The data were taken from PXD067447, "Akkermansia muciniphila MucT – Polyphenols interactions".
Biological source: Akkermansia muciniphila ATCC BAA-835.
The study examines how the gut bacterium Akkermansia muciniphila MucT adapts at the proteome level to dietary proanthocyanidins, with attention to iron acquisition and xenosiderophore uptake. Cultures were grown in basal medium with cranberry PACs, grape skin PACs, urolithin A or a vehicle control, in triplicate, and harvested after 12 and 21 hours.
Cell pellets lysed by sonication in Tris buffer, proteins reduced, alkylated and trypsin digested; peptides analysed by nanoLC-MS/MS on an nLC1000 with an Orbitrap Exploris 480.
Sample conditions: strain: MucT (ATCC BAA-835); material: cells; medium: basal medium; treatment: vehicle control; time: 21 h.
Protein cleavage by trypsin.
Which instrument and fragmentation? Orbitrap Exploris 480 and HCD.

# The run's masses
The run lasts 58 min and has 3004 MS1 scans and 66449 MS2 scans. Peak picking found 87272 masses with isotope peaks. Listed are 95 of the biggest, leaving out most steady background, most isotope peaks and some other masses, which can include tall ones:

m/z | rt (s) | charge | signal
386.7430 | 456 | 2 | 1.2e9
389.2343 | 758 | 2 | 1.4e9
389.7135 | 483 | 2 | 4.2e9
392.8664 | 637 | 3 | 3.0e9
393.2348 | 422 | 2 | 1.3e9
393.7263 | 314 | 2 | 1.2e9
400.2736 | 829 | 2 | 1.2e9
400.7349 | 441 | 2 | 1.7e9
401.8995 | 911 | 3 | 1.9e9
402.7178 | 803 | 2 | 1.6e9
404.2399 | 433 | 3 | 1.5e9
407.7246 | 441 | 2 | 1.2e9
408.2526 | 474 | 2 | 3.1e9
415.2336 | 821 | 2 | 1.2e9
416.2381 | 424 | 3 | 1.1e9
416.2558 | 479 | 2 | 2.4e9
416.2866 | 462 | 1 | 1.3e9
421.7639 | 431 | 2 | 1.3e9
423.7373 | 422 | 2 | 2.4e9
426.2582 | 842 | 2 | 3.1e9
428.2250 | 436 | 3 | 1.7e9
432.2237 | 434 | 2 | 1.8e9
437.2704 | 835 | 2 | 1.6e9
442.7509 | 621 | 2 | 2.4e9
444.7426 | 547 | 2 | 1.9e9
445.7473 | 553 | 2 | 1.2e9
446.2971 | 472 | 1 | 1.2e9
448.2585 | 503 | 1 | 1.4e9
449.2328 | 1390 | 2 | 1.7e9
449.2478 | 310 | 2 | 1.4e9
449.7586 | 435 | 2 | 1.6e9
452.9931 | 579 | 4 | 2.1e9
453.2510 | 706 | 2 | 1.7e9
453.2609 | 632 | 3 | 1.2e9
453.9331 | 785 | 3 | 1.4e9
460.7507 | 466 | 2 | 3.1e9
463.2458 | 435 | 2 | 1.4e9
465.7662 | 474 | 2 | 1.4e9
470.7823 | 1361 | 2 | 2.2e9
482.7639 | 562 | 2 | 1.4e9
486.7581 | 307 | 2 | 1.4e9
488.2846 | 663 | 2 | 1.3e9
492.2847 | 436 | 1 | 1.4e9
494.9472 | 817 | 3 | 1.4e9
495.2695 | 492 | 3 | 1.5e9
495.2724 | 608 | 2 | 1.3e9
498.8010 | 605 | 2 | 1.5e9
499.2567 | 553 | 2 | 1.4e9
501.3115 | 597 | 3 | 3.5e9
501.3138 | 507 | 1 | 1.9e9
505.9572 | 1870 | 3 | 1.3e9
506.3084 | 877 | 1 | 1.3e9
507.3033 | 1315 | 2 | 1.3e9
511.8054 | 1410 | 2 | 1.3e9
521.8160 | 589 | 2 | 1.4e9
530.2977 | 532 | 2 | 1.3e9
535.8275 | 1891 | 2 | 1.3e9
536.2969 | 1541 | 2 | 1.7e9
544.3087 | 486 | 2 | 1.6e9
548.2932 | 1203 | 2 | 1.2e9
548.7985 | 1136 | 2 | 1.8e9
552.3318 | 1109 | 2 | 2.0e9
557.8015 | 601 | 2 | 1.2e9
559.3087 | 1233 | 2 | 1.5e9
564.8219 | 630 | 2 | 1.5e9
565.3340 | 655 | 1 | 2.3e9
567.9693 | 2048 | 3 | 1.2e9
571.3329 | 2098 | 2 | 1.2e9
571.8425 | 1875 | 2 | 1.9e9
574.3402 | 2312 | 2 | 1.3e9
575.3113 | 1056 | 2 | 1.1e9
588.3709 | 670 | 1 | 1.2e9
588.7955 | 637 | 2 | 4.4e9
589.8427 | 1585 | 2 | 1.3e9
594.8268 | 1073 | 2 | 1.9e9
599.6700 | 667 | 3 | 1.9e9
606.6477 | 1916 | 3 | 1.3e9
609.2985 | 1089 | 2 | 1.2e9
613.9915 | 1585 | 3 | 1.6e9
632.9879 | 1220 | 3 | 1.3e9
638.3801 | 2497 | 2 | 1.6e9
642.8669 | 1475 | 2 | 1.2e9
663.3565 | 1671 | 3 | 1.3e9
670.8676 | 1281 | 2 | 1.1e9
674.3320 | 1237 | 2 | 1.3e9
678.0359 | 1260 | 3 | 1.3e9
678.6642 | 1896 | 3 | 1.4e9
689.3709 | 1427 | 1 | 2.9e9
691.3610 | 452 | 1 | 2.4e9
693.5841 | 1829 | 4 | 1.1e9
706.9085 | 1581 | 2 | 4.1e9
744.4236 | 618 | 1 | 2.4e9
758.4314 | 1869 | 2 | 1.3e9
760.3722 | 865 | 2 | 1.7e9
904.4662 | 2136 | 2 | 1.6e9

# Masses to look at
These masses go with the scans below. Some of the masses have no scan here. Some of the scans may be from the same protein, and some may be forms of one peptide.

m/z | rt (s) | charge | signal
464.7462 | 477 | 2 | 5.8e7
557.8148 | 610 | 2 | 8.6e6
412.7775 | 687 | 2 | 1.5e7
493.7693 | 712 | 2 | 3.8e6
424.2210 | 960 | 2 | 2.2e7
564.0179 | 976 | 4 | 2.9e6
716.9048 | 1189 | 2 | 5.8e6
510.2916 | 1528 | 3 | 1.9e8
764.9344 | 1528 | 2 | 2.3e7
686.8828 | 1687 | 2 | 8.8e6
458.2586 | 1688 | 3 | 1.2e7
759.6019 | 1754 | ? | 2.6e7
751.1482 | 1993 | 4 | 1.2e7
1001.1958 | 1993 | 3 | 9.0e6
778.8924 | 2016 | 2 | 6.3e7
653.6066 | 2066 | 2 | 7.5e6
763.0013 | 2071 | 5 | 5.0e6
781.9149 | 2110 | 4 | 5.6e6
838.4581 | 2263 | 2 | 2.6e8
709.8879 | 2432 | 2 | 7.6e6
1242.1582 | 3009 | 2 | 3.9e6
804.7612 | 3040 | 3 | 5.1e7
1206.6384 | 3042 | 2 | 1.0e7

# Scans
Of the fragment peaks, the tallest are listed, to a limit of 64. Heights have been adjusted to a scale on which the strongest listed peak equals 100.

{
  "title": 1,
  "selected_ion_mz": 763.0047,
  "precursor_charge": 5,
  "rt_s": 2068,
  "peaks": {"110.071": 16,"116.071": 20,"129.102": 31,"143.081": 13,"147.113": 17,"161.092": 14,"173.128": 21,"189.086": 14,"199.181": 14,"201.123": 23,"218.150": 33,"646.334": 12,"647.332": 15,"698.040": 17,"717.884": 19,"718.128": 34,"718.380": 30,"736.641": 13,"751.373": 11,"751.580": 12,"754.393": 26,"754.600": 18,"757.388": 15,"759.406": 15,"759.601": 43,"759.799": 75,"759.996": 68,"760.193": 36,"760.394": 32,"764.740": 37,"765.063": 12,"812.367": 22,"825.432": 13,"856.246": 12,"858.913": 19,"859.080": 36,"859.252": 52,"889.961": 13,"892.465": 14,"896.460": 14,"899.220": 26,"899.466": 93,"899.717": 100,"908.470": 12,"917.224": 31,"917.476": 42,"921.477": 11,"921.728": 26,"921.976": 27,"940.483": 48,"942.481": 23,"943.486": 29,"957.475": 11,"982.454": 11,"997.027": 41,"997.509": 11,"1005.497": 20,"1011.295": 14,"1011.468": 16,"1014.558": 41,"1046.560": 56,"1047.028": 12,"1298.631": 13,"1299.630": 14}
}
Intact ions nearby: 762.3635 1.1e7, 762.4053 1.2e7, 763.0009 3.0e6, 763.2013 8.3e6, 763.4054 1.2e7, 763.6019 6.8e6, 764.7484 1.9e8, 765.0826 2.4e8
Peak identities: -
Best candidate: no reliable match

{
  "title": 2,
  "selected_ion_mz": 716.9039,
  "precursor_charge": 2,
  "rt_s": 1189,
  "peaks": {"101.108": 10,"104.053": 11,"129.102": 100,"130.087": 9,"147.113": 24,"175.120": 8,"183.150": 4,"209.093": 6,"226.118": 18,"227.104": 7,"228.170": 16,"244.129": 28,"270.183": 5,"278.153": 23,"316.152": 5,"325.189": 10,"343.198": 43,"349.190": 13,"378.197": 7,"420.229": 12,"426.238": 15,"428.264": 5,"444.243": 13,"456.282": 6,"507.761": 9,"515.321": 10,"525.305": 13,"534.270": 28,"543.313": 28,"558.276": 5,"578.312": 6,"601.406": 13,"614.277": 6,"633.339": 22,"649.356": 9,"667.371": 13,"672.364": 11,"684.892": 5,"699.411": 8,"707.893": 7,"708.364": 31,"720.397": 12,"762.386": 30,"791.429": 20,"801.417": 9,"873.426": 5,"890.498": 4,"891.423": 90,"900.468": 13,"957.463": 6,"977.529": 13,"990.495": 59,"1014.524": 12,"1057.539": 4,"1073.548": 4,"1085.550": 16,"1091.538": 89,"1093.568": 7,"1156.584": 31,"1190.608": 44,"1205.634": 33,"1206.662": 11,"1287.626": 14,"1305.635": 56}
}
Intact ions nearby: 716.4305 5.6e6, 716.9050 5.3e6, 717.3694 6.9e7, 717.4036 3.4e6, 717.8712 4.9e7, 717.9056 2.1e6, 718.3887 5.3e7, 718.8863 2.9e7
Peak identities:
147.113 y1 +K
378.197 y4 +GSS
578.312 y6 +SI
649.356 y7 +A
720.397 y8 +A
791.429 y9 +A
890.498 y10 +V
977.529 y11 +S
1205.634 y13 +LD
667.371 y14++ +K
228.170 b2 +VK
456.282 b4 +LD
543.313 b5 +S
129.102 y1-H2O
130.087 y1-NH3
525.305 b5-H2O
515.321 a5
707.893 prec-H2O++
101.108 imm(K)
Best candidate: VKLDSVAAASIGSSK (65%); or VKDLSVAAASIGSSK (35%)
Two adjacent residues could be the other way round.
Looks chimeric with: KDVTVEEVNAAMK (2+, m/z 717.37): b2 244.129, y2 278.153, b3 343.198, y3 349.190, y4 420.229, b4 444.243, y5 534.270, y6 633.339, y7 762.386, y8 891.423, b8 900.468, y9 990.495, b10 1085.550, y10 1091.538, b11 1156.584, y11 1190.608, b12 1287.626, y12 1305.635

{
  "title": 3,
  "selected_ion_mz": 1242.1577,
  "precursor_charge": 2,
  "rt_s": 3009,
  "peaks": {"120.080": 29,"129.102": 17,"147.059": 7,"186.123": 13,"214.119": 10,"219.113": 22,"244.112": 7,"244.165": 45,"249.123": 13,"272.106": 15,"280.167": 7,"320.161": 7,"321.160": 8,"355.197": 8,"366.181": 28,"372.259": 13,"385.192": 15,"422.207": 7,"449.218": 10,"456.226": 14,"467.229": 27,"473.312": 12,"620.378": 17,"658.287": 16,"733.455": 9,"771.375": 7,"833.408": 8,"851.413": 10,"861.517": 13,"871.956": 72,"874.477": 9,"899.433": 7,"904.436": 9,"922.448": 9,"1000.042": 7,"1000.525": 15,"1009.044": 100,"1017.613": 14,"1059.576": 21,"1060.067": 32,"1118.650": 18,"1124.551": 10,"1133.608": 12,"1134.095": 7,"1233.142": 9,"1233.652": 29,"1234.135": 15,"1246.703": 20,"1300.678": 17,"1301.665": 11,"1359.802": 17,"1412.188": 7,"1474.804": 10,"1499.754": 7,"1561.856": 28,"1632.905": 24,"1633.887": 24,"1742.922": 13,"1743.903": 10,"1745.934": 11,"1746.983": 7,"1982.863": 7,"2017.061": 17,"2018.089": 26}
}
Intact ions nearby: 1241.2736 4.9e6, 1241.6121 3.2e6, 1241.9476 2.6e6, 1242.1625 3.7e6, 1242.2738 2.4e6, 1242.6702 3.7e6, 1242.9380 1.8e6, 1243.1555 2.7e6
Peak identities:
244.165 y2 +PK
372.259 y3 +K
473.312 y4 +T
620.378 y5 +F
733.455 y6 +L
861.517 y7 +Q
1017.613 y9 +GV
1118.650 y10 +T
1246.703 y11 +Q
1359.802 y12 +I
1561.856 y14 +SD
1632.905 y15 +A
2017.061 y18 +PC[Propionamide]L
1009.044 y18++
1059.576 y19++ +T
219.113 b2 +FA
366.181 b3 +F
467.229 b4 +T
851.413 b7 +PC[Propionamide]L
922.448 b8 +A
129.102 y1-H2O
1000.042 y18-H2O++
1000.525 y18-NH3++
449.218 b4-H2O
833.408 b7-H2O
904.436 b8-H2O
1233.142 prec-H2O++
1233.652 prec-NH3++
244.112 PC[Propionamide]-CO internal
249.123 FT internal
272.106 PC[Propionamide] internal
320.161 AFT internal
385.192 PC[Propionamide]L internal
456.226 PC[Propionamide]LA internal
658.287 PC[Propionamide]LASD internal
120.080 imm(F)
Best candidate: FAFTPC[Propionamide]LASDIQTGVQLFTKPK (70%)

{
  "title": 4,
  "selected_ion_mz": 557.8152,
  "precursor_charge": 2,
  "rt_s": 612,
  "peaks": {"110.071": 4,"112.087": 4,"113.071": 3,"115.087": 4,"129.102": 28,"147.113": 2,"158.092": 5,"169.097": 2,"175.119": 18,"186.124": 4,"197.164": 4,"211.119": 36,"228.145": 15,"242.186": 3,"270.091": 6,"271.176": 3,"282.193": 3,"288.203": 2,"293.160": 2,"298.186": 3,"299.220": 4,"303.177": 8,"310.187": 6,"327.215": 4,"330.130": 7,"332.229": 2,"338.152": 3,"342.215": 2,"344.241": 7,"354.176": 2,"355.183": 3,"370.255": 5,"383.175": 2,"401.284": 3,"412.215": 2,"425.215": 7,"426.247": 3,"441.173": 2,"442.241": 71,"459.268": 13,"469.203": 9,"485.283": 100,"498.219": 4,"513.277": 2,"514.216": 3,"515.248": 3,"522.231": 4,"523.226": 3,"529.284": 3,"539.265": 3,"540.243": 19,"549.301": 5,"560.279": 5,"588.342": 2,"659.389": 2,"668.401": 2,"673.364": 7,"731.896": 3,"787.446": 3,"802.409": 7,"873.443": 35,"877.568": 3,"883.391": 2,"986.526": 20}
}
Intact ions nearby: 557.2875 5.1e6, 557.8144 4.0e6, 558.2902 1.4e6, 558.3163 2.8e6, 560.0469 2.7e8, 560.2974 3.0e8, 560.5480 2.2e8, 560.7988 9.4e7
Peak identities:
175.119 y1 +R
303.177 y2 +Q
560.279 y4 +QE
673.364 y5 +I
802.409 y6 +E
873.443 y7 +A
986.526 y8 +L
242.186 b2 +KL
158.092 y1-NH3
549.301 prec-NH3++
112.087 imm(R-NH3)
Best candidate: KLAEIQEQR (99%)

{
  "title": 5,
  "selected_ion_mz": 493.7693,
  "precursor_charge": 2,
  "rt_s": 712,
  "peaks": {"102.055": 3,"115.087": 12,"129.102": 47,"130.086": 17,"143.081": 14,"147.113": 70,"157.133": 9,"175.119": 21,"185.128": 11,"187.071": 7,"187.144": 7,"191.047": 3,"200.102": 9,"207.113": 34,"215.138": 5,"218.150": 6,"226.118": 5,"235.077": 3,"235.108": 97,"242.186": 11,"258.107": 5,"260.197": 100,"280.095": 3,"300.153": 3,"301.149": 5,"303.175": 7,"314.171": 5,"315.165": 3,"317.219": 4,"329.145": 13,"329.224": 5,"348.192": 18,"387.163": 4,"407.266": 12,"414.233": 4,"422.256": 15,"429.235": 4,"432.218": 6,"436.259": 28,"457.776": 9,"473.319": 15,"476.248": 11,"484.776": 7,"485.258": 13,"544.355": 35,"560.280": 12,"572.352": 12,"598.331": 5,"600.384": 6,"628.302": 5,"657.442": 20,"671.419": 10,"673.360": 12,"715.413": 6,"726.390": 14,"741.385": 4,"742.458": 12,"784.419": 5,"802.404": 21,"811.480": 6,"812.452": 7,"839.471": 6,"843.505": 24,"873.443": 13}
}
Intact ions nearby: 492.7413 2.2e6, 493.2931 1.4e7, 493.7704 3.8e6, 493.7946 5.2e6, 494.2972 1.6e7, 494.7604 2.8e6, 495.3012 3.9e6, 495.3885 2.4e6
Compared with scan 4, the neutral mass is about 128.09 Da lighter. Shared peaks include that scan's y1, y2, y4, y5, y6 and y7.
Peak identities:
175.119 y1 +R
303.175 y2 +Q
432.218 y3 +E
560.280 y4 +Q
673.360 y5 +I
802.404 y6 +E
873.443 y7 +A
185.128 b2 +LA
314.171 b3 +E
157.133 a2
485.258 prec-NH3++
102.055 imm(E)
Best candidate: LAEIQEQR (90%)

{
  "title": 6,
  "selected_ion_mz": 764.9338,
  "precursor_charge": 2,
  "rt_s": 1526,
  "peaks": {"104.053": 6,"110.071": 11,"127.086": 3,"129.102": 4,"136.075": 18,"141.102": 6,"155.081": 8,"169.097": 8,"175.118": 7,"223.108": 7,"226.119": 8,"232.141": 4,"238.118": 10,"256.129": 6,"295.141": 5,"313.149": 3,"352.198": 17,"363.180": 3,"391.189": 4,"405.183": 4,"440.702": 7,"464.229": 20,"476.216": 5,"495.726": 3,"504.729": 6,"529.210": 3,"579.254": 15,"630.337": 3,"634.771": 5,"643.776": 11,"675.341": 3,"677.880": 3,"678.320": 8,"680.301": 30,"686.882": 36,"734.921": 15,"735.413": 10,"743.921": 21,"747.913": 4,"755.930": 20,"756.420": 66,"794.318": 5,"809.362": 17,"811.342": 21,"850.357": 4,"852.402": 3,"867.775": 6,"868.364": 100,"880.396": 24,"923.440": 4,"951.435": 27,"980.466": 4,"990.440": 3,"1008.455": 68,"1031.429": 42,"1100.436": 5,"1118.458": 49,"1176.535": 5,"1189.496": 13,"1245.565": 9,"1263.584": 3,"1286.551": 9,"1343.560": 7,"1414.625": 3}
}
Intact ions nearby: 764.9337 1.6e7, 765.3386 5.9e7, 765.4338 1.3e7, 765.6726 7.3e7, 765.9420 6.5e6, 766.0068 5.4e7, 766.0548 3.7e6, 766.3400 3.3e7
Peak identities:
175.118 y1 +R
630.337 y10++
686.882 y11++ +I
677.880 b11++
755.930 prec-H2O++
756.420 prec-NH3++
Best candidate: RIPEEERFALLR (90%)
Looks chimeric with: TLHPDNMAAGPASYGMTDTMGR (3+, m/z 765.34): y2 232.141, b3 352.198, y3 363.180, y4 464.229, y5 579.254, b6 678.320, y6 680.301, b7 809.362, y7 811.342, y8 868.364, b8 880.396, b9 951.435, b10 1008.455, y9 1031.429, y10 1118.458, y11 1189.496, b13 1263.584, y12 1286.551

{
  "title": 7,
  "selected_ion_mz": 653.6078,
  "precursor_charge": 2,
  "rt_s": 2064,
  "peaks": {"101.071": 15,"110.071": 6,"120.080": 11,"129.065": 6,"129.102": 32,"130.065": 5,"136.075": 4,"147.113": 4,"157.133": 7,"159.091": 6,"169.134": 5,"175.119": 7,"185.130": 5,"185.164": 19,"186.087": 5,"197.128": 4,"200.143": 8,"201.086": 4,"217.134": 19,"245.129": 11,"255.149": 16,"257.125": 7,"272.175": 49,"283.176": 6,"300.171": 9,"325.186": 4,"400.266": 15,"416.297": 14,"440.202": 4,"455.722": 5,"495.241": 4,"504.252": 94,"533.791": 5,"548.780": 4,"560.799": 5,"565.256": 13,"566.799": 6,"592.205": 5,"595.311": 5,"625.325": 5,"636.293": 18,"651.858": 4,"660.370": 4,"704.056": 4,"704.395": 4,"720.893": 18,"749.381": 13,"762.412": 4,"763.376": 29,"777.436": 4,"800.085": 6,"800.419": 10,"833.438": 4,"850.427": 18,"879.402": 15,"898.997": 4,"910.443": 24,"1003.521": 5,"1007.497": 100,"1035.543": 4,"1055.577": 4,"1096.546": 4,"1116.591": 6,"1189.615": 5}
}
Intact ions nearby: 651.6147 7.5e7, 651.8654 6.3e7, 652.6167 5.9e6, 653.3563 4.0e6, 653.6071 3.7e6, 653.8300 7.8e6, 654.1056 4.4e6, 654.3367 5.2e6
Peak identities: -
Best candidate: unknown
Seems to contain ions of: WLPFCEDLRK (2+, m/z 653.83): y1 147.113, b2 300.171, y3 416.297, y5 660.370, y6 763.376, y7 910.443, y8 1007.497

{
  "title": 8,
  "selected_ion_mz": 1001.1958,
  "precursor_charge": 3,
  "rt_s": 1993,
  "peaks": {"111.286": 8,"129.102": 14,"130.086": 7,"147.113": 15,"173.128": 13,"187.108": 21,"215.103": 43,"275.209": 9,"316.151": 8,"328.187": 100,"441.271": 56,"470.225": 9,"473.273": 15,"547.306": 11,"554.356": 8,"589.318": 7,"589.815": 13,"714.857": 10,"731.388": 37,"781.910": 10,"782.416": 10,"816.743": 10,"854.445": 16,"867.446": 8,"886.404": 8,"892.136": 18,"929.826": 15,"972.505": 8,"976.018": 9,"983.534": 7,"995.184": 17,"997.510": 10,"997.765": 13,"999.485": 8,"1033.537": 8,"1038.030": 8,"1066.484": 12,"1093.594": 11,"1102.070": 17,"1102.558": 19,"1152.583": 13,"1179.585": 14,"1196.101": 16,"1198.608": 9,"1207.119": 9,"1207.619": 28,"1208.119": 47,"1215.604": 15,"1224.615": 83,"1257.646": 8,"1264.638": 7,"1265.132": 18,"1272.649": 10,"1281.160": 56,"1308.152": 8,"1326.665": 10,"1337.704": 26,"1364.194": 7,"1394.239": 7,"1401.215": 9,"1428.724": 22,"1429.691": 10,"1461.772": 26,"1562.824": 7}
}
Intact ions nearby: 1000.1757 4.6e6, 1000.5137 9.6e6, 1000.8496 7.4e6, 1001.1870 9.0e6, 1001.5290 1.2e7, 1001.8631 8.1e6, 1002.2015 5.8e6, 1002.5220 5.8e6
Peak identities:
147.113 y1 +K
275.209 y2 +K
1093.594 y8
547.306 y8++
1461.772 y12
731.388 y12++
1562.824 y13 +T
781.910 y13++
976.018 y16++ +FQI
1033.537 y17++ +D
1102.070 y18++ +H
1152.583 y19++ +T
1196.101 y20++ +S
1224.615 y21++ +G
1281.160 y22++ +I
1337.704 y23++ +I
892.136 y23+++
1394.239 y24++ +I
929.826 y24+++
215.103 b2 +DV
328.187 b3 +I
441.271 b4 +I
554.356 b5 +I
1198.608 b11
1326.665 b12 +Q
1364.194 b24++
129.102 y1-H2O
130.086 y1-NH3
1215.604 y21-H2O++
1272.649 y22-NH3++
187.108 a2
995.184 prec-H2O+++
782.416 y13++ M+1
Best candidate: DVIIIGSTHDFQITPGVDYLREQEKK (99%)

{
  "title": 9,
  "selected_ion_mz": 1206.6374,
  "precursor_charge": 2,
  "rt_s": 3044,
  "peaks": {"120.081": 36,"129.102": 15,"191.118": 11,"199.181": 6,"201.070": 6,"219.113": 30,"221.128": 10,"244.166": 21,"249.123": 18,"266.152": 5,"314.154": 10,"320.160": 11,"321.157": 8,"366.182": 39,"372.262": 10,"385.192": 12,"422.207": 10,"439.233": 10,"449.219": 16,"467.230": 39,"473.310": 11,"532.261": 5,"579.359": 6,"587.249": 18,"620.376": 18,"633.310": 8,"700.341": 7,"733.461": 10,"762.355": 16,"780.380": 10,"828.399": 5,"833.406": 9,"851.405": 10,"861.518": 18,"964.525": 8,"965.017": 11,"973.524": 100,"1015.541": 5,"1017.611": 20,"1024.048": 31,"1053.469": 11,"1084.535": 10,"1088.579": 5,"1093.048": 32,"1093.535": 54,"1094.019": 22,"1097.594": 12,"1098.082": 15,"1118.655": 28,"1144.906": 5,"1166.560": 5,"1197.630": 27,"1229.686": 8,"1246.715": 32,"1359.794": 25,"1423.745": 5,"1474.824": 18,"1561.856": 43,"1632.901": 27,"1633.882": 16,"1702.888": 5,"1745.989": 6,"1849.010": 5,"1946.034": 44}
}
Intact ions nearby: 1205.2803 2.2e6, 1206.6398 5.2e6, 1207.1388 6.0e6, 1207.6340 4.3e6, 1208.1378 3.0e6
Peak identities:
244.166 y2 +PK
372.262 y3 +K
473.310 y4 +T
620.376 y5 +F
733.461 y6 +L
861.518 y7 +Q
1017.611 y9 +GV
1118.655 y10 +T
1246.715 y11 +Q
1359.794 y12 +I
1474.824 y13 +D
1561.856 y14 +S
1632.901 y15 +A
1745.989 y16 +L
1849.010 y17 +C
1946.034 y18 +P
973.524 y18++
1024.048 y19++ +T
1097.594 y20++ +F
219.113 b2 +FA
366.182 b3 +F
467.230 b4 +T
780.380 b7 +PCL
851.405 b8 +A
1053.469 b10 +SD
1166.560 b11 +I
129.102 y1-H2O
1229.686 y11-NH3
964.525 y18-H2O++
965.017 y18-NH3++
1015.541 y19-NH3++
1088.579 y20-H2O++
449.219 b4-H2O
762.355 b7-H2O
833.406 b8-H2O
191.118 a2
439.233 a4
1197.630 prec-H2O++
201.070 PC internal
221.128 FT-CO internal
249.123 FT internal
314.154 PCL internal
320.160 AFT internal
385.192 PCLA internal
587.249 PCLASD internal
120.081 imm(F)
Best candidate: FAFTPCLASDIQTGVQLFTKPK (99%)

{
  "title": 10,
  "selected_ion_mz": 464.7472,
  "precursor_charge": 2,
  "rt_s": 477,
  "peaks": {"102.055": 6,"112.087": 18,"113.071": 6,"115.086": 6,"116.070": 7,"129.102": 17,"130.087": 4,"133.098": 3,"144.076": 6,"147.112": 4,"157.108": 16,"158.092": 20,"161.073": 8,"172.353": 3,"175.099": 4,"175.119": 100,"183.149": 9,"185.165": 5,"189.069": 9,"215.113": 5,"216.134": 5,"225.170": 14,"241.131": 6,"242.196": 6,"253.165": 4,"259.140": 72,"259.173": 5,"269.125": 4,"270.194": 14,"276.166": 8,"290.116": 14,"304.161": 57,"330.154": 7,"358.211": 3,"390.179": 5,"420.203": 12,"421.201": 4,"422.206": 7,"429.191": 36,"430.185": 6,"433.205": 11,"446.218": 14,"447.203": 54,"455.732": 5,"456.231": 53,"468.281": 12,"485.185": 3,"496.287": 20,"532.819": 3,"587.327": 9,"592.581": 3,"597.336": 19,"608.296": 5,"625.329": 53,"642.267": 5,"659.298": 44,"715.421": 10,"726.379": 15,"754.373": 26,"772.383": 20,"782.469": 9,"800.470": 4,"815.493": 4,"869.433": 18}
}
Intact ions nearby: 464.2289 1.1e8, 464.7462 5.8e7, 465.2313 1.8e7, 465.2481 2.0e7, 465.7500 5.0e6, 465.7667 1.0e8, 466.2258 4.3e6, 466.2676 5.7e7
Peak identities:
175.119 y1 +R
304.161 y2 +E
433.205 y3 +E
659.298 y5 +PE
330.154 y5++
772.383 y6 +I
270.194 b2 +RI
496.287 b4 +PE
625.329 b5 +E
754.373 b6 +E
157.108 y1-H2O
158.092 y1-NH3
642.267 y5-NH3
253.165 b2-NH3
242.196 a2
597.336 a5
726.379 a6
456.231 prec-NH3++
485.185 PEEE internal
102.055 imm(E)
112.087 imm(R-NH3)
Best candidate: RIPEEER (99%)

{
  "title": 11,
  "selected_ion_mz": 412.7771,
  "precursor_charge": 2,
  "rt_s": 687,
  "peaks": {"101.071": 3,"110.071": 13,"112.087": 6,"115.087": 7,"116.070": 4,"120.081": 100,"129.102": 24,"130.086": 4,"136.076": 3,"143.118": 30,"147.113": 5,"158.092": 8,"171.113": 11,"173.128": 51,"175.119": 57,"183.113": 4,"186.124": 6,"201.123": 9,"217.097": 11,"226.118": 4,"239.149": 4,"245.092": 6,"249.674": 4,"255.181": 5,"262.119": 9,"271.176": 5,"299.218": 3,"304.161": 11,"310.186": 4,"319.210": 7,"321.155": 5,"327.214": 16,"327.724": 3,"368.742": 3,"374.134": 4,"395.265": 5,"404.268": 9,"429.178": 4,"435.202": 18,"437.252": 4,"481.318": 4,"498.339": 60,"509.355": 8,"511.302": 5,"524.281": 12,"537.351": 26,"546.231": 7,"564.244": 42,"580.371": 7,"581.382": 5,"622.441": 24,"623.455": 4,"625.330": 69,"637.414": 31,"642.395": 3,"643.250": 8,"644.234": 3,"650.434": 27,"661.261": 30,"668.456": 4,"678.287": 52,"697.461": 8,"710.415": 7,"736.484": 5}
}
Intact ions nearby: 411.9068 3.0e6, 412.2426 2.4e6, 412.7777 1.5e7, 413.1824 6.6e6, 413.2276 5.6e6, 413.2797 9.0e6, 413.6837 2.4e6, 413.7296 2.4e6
Peak identities:
175.119 y1 +R
498.339 y4 +PIL
249.674 y4++
327.214 b3 +RLG
537.351 b5 +PI
650.434 b6 +L
158.092 y1-NH3
271.176 y2-NH3
481.318 y4-NH3
310.186 b3-NH3
299.218 a3
509.355 a5
622.441 a6
112.087 imm(R-NH3)
Best candidate: RLGPILR (95%)

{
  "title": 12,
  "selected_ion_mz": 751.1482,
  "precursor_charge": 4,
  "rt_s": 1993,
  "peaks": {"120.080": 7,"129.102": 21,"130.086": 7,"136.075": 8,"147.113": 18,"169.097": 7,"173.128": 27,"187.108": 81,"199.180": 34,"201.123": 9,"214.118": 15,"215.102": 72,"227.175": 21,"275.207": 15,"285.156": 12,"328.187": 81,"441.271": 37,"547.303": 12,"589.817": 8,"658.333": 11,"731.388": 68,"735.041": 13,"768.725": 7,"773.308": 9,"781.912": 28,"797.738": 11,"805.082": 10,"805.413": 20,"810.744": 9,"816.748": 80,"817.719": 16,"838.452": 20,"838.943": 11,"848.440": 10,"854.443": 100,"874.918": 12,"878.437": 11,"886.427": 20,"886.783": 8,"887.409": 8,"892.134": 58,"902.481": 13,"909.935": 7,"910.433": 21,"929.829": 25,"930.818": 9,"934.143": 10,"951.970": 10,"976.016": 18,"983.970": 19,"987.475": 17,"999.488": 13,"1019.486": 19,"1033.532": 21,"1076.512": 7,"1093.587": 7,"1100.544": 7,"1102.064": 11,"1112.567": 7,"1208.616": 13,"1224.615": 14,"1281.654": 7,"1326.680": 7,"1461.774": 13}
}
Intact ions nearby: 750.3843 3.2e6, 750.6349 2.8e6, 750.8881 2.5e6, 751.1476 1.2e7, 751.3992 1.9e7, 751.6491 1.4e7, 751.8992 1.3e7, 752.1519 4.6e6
Same neutral mass as scan 8, at another charge and at about the same time. The peaks in common include that scan's y12++, y13++, y16++, y17++, y18++, y21++, y23+++ and y24+++.
Peak identities:
147.113 y1 +K
275.207 y2 +K
1093.587 y8
547.303 y8++
1208.616 y9 +D
1461.774 y12 +PGV
731.388 y12++
781.912 y13++ +T
838.452 y14++ +I
902.481 y15++ +Q
976.016 y16++ +F
1033.532 y17++ +D
1102.064 y18++ +H
735.041 y18+++
768.725 y19+++ +T
797.738 y20+++ +S
1224.615 y21++ +G
816.748 y21+++
854.443 y22+++ +I
892.134 y23+++ +I
929.829 y24+++ +I
215.102 b2 +DV
328.187 b3 +I
441.271 b4 +I
1326.680 b12
129.102 y1-H2O
130.086 y1-NH3
838.943 b16-H2O++
187.108 a2
199.180 II-CO internal
227.175 II internal
120.080 imm(F)
136.075 imm(Y)
Best candidate: DVIIIGSTHDFQITPGVDYLREQEKK (99%)

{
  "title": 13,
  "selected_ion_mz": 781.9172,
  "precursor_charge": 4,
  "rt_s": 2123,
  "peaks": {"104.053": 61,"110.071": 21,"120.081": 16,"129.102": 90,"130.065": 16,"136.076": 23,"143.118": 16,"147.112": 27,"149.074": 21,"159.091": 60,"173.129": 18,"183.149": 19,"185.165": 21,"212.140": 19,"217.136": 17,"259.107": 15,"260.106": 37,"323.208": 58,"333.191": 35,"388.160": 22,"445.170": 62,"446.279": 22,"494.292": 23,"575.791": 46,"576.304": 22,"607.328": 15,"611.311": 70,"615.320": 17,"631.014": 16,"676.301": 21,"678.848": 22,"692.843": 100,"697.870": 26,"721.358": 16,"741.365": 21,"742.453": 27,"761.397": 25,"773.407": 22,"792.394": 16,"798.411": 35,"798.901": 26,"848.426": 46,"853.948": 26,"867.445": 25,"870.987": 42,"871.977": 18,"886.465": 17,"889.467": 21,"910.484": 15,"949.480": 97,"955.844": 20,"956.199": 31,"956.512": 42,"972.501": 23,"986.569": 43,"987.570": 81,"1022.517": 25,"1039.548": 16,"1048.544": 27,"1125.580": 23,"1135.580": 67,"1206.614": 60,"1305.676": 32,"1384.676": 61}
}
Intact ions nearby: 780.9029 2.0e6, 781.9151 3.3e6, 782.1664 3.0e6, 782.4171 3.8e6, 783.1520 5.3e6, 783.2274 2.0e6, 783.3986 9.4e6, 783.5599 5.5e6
Peak identities:
147.112 y1 +K
333.191 y2 +W
446.279 y3 +L
761.397 y5 +WE
848.426 y6 +S
949.480 y7 +T
1048.544 y8 +V
1135.580 y9 +S
1206.614 y10 +A
1305.676 y11 +V
870.987 y15++
955.844 y24+++
260.106 b2 +MQ
388.160 b3 +Q
1022.517 b8
575.791 b9++ +Q
611.311 b10++ +A
1384.676 b11 +Y
692.843 b11++
741.365 b12++ +P
853.948 b14++ +PK
910.484 b15++ +I
607.328 b15+++
129.102 y1-H2O
867.445 b7-H2O
323.208 PPK internal
104.053 imm(M)
110.071 imm(H)
136.076 imm(Y)
159.091 imm(W)
Best candidate: MQQIVREHQAYPPKIVASVTSWELWK (99%)

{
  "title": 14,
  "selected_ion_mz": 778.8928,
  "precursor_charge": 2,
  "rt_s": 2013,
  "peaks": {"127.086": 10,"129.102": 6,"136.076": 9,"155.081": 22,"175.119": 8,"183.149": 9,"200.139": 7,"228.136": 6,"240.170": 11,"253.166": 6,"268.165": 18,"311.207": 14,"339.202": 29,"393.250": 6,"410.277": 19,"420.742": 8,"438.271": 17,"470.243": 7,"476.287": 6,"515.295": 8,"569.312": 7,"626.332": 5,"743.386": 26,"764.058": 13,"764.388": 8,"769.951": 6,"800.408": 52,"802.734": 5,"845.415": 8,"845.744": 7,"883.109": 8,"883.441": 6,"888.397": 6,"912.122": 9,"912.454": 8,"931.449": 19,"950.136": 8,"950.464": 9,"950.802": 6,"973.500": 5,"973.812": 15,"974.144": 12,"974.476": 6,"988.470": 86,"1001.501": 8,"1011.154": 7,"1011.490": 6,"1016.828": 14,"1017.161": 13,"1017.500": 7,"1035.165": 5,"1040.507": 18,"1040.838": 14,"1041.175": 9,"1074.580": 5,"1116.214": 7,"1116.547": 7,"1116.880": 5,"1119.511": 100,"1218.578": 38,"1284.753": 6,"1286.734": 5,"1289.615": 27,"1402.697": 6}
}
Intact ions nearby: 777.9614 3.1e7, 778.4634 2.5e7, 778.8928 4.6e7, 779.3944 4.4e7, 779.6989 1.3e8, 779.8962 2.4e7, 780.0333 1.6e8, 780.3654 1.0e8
Peak identities:
175.119 y1 +R
515.295 y5
743.386 y7 +PM
800.408 y8 +G
931.449 y9 +M
988.470 y10 +G
1119.511 y11 +M
1218.578 y12 +V
1289.615 y13 +A
1402.697 y14 +I
155.081 b2 +GP
268.165 b3 +I
339.202 b4 +A
438.271 b5 +V
569.312 b6 +M
626.332 b7 +G
127.086 a2
240.170 a3
311.207 a4
410.277 a5
Best candidate: GPIAVMGMGPMGPVSR (99%)

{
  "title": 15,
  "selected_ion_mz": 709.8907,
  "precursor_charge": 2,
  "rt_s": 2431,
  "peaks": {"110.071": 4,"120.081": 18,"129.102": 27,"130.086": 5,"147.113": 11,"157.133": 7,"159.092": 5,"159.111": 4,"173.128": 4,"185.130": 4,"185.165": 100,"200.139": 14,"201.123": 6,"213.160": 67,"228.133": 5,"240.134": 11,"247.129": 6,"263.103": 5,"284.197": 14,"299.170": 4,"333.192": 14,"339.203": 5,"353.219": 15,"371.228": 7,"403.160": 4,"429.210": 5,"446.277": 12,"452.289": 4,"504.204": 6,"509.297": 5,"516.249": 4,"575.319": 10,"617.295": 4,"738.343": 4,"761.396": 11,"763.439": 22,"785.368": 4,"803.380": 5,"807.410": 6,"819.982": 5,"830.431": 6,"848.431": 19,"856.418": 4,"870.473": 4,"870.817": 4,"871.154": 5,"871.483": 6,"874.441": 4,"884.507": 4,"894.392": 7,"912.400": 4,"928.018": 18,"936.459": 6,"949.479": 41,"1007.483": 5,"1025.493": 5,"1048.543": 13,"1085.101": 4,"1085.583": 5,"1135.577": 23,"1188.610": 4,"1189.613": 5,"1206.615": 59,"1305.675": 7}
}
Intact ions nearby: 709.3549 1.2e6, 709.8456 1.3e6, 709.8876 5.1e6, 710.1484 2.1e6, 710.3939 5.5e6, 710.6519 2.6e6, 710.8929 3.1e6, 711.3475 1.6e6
Relative to scan 13, the neutral mass is about 1705.87 Da lighter. Recurring here: that scan's y3, y5, y6, y7, y8, y9, y10 and y11.
Peak identities:
147.113 y1 +K
333.192 y2 +W
446.277 y3 +L
575.319 y4 +E
761.396 y5 +W
848.431 y6 +S
949.479 y7 +T
1048.543 y8 +V
1135.577 y9 +S
1206.615 y10 +A
1305.675 y11 +V
213.160 b2 +IV
284.197 b3 +A
371.228 b4 +S
129.102 y1-H2O
130.086 y1-NH3
1188.610 y10-H2O
353.219 b4-H2O
452.289 b5-H2O
185.165 a2
173.128 VT-CO internal
201.123 VT internal
403.160 SWE internal
429.210 WEL internal
504.204 TSWE internal
159.092 imm(W)
1189.613 y10-H2O M+1
Best candidate: IVASVTSWELWK (99%)

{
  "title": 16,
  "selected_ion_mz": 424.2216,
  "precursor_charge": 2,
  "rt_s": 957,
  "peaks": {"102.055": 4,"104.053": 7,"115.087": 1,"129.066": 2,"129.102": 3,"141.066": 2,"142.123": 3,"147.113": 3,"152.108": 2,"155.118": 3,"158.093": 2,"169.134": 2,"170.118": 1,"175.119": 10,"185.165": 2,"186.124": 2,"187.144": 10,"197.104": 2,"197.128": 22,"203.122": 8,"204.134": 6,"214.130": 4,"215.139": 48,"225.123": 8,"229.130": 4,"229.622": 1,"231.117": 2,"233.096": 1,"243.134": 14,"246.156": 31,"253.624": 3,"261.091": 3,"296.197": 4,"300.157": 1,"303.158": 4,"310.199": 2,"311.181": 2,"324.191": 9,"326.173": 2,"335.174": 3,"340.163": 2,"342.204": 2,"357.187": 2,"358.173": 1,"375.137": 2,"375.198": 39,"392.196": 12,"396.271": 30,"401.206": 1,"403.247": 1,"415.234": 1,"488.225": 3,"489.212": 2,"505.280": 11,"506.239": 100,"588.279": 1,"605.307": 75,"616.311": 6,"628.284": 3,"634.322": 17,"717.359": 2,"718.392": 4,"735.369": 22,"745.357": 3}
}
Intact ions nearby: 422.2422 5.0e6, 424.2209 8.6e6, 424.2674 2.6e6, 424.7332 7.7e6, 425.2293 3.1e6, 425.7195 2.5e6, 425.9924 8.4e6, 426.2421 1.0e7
Peak identities:
175.119 y1 +R
246.156 y2 +A
375.198 y3 +E
506.239 y4 +M
253.624 y4++
605.307 y5 +V
303.158 y5++
718.392 y6 +L
243.134 b2 +EL
342.204 b3 +V
158.093 y1-NH3
229.130 y2-NH3
357.187 y3-H2O
358.173 y3-NH3
488.225 y4-H2O
489.212 y4-NH3
588.279 y5-NH3
225.123 b2-H2O
324.191 b3-H2O
102.055 a1
215.139 a2
203.122 VM-CO internal
231.117 VM internal
233.096 ME-CO internal
261.091 ME internal
104.053 imm(M)
Best candidate: ELVMEAR (99%)

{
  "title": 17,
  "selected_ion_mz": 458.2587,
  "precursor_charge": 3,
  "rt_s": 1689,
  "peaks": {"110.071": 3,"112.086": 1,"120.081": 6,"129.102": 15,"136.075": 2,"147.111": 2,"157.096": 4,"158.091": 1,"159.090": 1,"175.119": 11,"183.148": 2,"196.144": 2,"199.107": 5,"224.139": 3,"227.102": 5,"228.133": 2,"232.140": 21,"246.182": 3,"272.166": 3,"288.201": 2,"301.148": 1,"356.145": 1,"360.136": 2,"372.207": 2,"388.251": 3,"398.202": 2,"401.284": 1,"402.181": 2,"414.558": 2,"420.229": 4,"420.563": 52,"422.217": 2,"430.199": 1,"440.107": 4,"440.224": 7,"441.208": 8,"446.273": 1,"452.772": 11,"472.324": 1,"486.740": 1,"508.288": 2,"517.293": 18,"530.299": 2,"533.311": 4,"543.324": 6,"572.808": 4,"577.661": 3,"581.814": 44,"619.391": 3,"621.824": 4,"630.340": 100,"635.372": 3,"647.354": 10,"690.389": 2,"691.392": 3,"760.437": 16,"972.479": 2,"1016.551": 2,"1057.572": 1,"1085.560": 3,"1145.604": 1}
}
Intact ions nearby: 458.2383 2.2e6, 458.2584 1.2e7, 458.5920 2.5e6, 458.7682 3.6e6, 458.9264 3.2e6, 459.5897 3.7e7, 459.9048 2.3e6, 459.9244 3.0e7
Peak identities:
175.119 y1 +R
288.201 y2 +L
401.284 y3 +L
472.324 y4 +A
619.391 y5 +F
388.251 y6++ +R
452.772 y7++ +E
517.293 y8++ +E
581.814 y9++ +E
630.340 y10++ +P
420.563 y10+++
972.479 b8
486.740 b8++
1085.560 b9 +L
158.091 y1-NH3
1016.551 y8-NH3
508.288 y8-H2O++
1145.604 y9-NH3
572.808 y9-H2O++
621.824 y10-NH3++
183.148 a2
1057.572 a9
199.107 PE-CO internal
227.102 PE internal
356.145 PEE internal
112.086 imm(R-NH3)
120.081 imm(F)
Best candidate: IPEEERFALLR (99%)
Looks chimeric with: GVLNICAVK (2+, m/z 458.77): y1 147.111, b2 157.096, y2 246.182, y4 420.229, y5 533.311, y6 647.354, y7 760.437

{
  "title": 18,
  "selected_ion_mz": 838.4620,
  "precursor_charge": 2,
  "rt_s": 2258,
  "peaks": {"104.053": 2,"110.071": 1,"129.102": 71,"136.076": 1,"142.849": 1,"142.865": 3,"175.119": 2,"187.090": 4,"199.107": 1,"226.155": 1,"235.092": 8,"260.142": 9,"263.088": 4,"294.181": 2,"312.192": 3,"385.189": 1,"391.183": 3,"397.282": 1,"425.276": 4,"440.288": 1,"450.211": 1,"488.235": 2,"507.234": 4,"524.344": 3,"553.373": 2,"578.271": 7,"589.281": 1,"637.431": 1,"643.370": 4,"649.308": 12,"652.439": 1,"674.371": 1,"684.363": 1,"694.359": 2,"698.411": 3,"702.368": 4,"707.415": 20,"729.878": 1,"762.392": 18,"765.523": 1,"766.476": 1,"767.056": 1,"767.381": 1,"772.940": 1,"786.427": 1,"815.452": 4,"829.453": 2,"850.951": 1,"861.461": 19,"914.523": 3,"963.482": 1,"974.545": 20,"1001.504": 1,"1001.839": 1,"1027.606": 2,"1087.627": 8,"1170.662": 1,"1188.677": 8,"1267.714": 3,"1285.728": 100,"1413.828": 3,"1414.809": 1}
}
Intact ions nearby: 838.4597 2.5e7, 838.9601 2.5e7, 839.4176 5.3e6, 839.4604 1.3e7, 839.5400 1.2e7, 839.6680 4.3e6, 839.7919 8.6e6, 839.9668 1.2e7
Peak identities: -
Best candidate: none found

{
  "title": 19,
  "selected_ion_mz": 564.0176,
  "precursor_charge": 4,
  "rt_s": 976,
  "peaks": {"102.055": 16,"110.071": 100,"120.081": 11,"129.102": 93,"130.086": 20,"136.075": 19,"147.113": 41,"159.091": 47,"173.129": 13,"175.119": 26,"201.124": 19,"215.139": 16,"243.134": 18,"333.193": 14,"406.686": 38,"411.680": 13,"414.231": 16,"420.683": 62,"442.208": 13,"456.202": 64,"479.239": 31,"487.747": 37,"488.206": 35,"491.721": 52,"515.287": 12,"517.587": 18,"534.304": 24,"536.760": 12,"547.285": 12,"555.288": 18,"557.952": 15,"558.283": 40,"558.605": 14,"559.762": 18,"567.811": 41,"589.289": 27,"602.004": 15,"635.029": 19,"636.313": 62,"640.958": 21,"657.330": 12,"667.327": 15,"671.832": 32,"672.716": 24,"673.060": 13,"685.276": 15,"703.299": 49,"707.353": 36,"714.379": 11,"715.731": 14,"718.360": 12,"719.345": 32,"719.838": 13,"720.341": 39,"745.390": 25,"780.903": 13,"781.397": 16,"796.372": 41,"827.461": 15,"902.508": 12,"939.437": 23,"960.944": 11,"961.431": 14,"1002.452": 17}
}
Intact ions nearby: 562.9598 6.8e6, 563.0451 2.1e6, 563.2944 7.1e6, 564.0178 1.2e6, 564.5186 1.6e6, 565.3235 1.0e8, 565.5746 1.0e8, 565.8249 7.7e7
Peak identities:
147.113 y1 +K
333.193 y2 +W
487.747 y7++
636.313 y10++ +PAE
671.832 y11++ +A
707.353 y12++ +A
517.587 y13+++ +H
589.289 y16+++ +AGS
488.206 b4
703.299 b7 +AGS
420.683 b8++ +H
456.202 b9++ +A
491.721 b10++ +A
960.944 b18++
640.958 b18+++
129.102 y1-H2O
130.086 y1-NH3
479.239 y7-NH3++
411.680 b8-H2O++
559.762 prec-NH3++++
102.055 imm(E)
110.071 imm(H)
159.091 imm(W)
Best candidate: SREDAGSHAAPAEERMPQWK (90%)

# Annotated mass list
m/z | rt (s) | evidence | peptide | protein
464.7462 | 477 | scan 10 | RIPEEER | 3-dehydroquinate dehydratase (B2UL44)
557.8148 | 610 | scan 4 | KLAEIQEQR | Uncharacterized protein (B2UMY2)
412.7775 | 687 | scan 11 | RLGPILR | 3-dehydroquinate dehydratase (B2UL44)
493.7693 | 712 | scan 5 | LAEIQEQR | Uncharacterized protein (B2UMY2)
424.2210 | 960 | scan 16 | ELVMEAR | 3-dehydroquinate dehydratase (B2UL44)
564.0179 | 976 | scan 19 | SREDAGSHAAPAEERMPQWK | Uncharacterized protein (B2UMY2)
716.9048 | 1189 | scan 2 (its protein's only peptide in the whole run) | VKLDSVAAASIGSSK (uncertain) | DEAD/DEAH box helicase domain protein (B2ULK8), if the peptide is right (rests on one peptide)
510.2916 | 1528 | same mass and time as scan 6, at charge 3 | RIPEEERFALLR | 3-dehydroquinate dehydratase (B2UL44)
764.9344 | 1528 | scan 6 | RIPEEERFALLR | 3-dehydroquinate dehydratase (B2UL44)
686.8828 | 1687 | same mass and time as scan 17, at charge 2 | IPEEERFALLR | 3-dehydroquinate dehydratase (B2UL44)
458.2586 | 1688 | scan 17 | IPEEERFALLR | 3-dehydroquinate dehydratase (B2UL44)
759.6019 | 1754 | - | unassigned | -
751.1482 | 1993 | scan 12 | DVIIIGSTHDFQITPGVDYLREQEKK | 3-dehydroquinate dehydratase (B2UL44)
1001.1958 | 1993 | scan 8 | DVIIIGSTHDFQITPGVDYLREQEKK | 3-dehydroquinate dehydratase (B2UL44)
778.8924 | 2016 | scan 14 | GPIAVMGMGPMGPVSR | 3-dehydroquinate dehydratase (B2UL44)
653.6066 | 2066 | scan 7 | unassigned | -
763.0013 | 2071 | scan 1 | unassigned | -
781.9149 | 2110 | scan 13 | MQQIVREHQAYPPKIVASVTSWELWK | 3-dehydroquinate dehydratase (B2UL44)
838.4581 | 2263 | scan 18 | unassigned | -
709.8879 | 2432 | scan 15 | IVASVTSWELWK | 3-dehydroquinate dehydratase (B2UL44)
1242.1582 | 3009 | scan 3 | FAFTPC[Propionamide]LASDIQTGVQLFTKPK (uncertain) | 3-dehydroquinate dehydratase (B2UL44), if the peptide is right
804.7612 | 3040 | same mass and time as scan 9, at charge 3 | FAFTPCLASDIQTGVQLFTKPK | 3-dehydroquinate dehydratase (B2UL44)
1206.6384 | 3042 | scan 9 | FAFTPCLASDIQTGVQLFTKPK | 3-dehydroquinate dehydratase (B2UL44)

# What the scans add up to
- Scans 4, 5 and 19: 3 peptides of Uncharacterized protein (Amuc_0349, B2UMY2). These scans cover residues 197-205 and 222-241 of its 265 residues.
- Scans 6, 8, 9, 10, 11, 12, 13, 14, 15, 16 and 17: 10 peptides of 3-dehydroquinate dehydratase (Amuc_1495, B2UL44). These scans cover residues 1-26, 79-90, 111-117, 120-145, 156-193 and 229-235 of its 235 residues. Scan 3 may belong here too.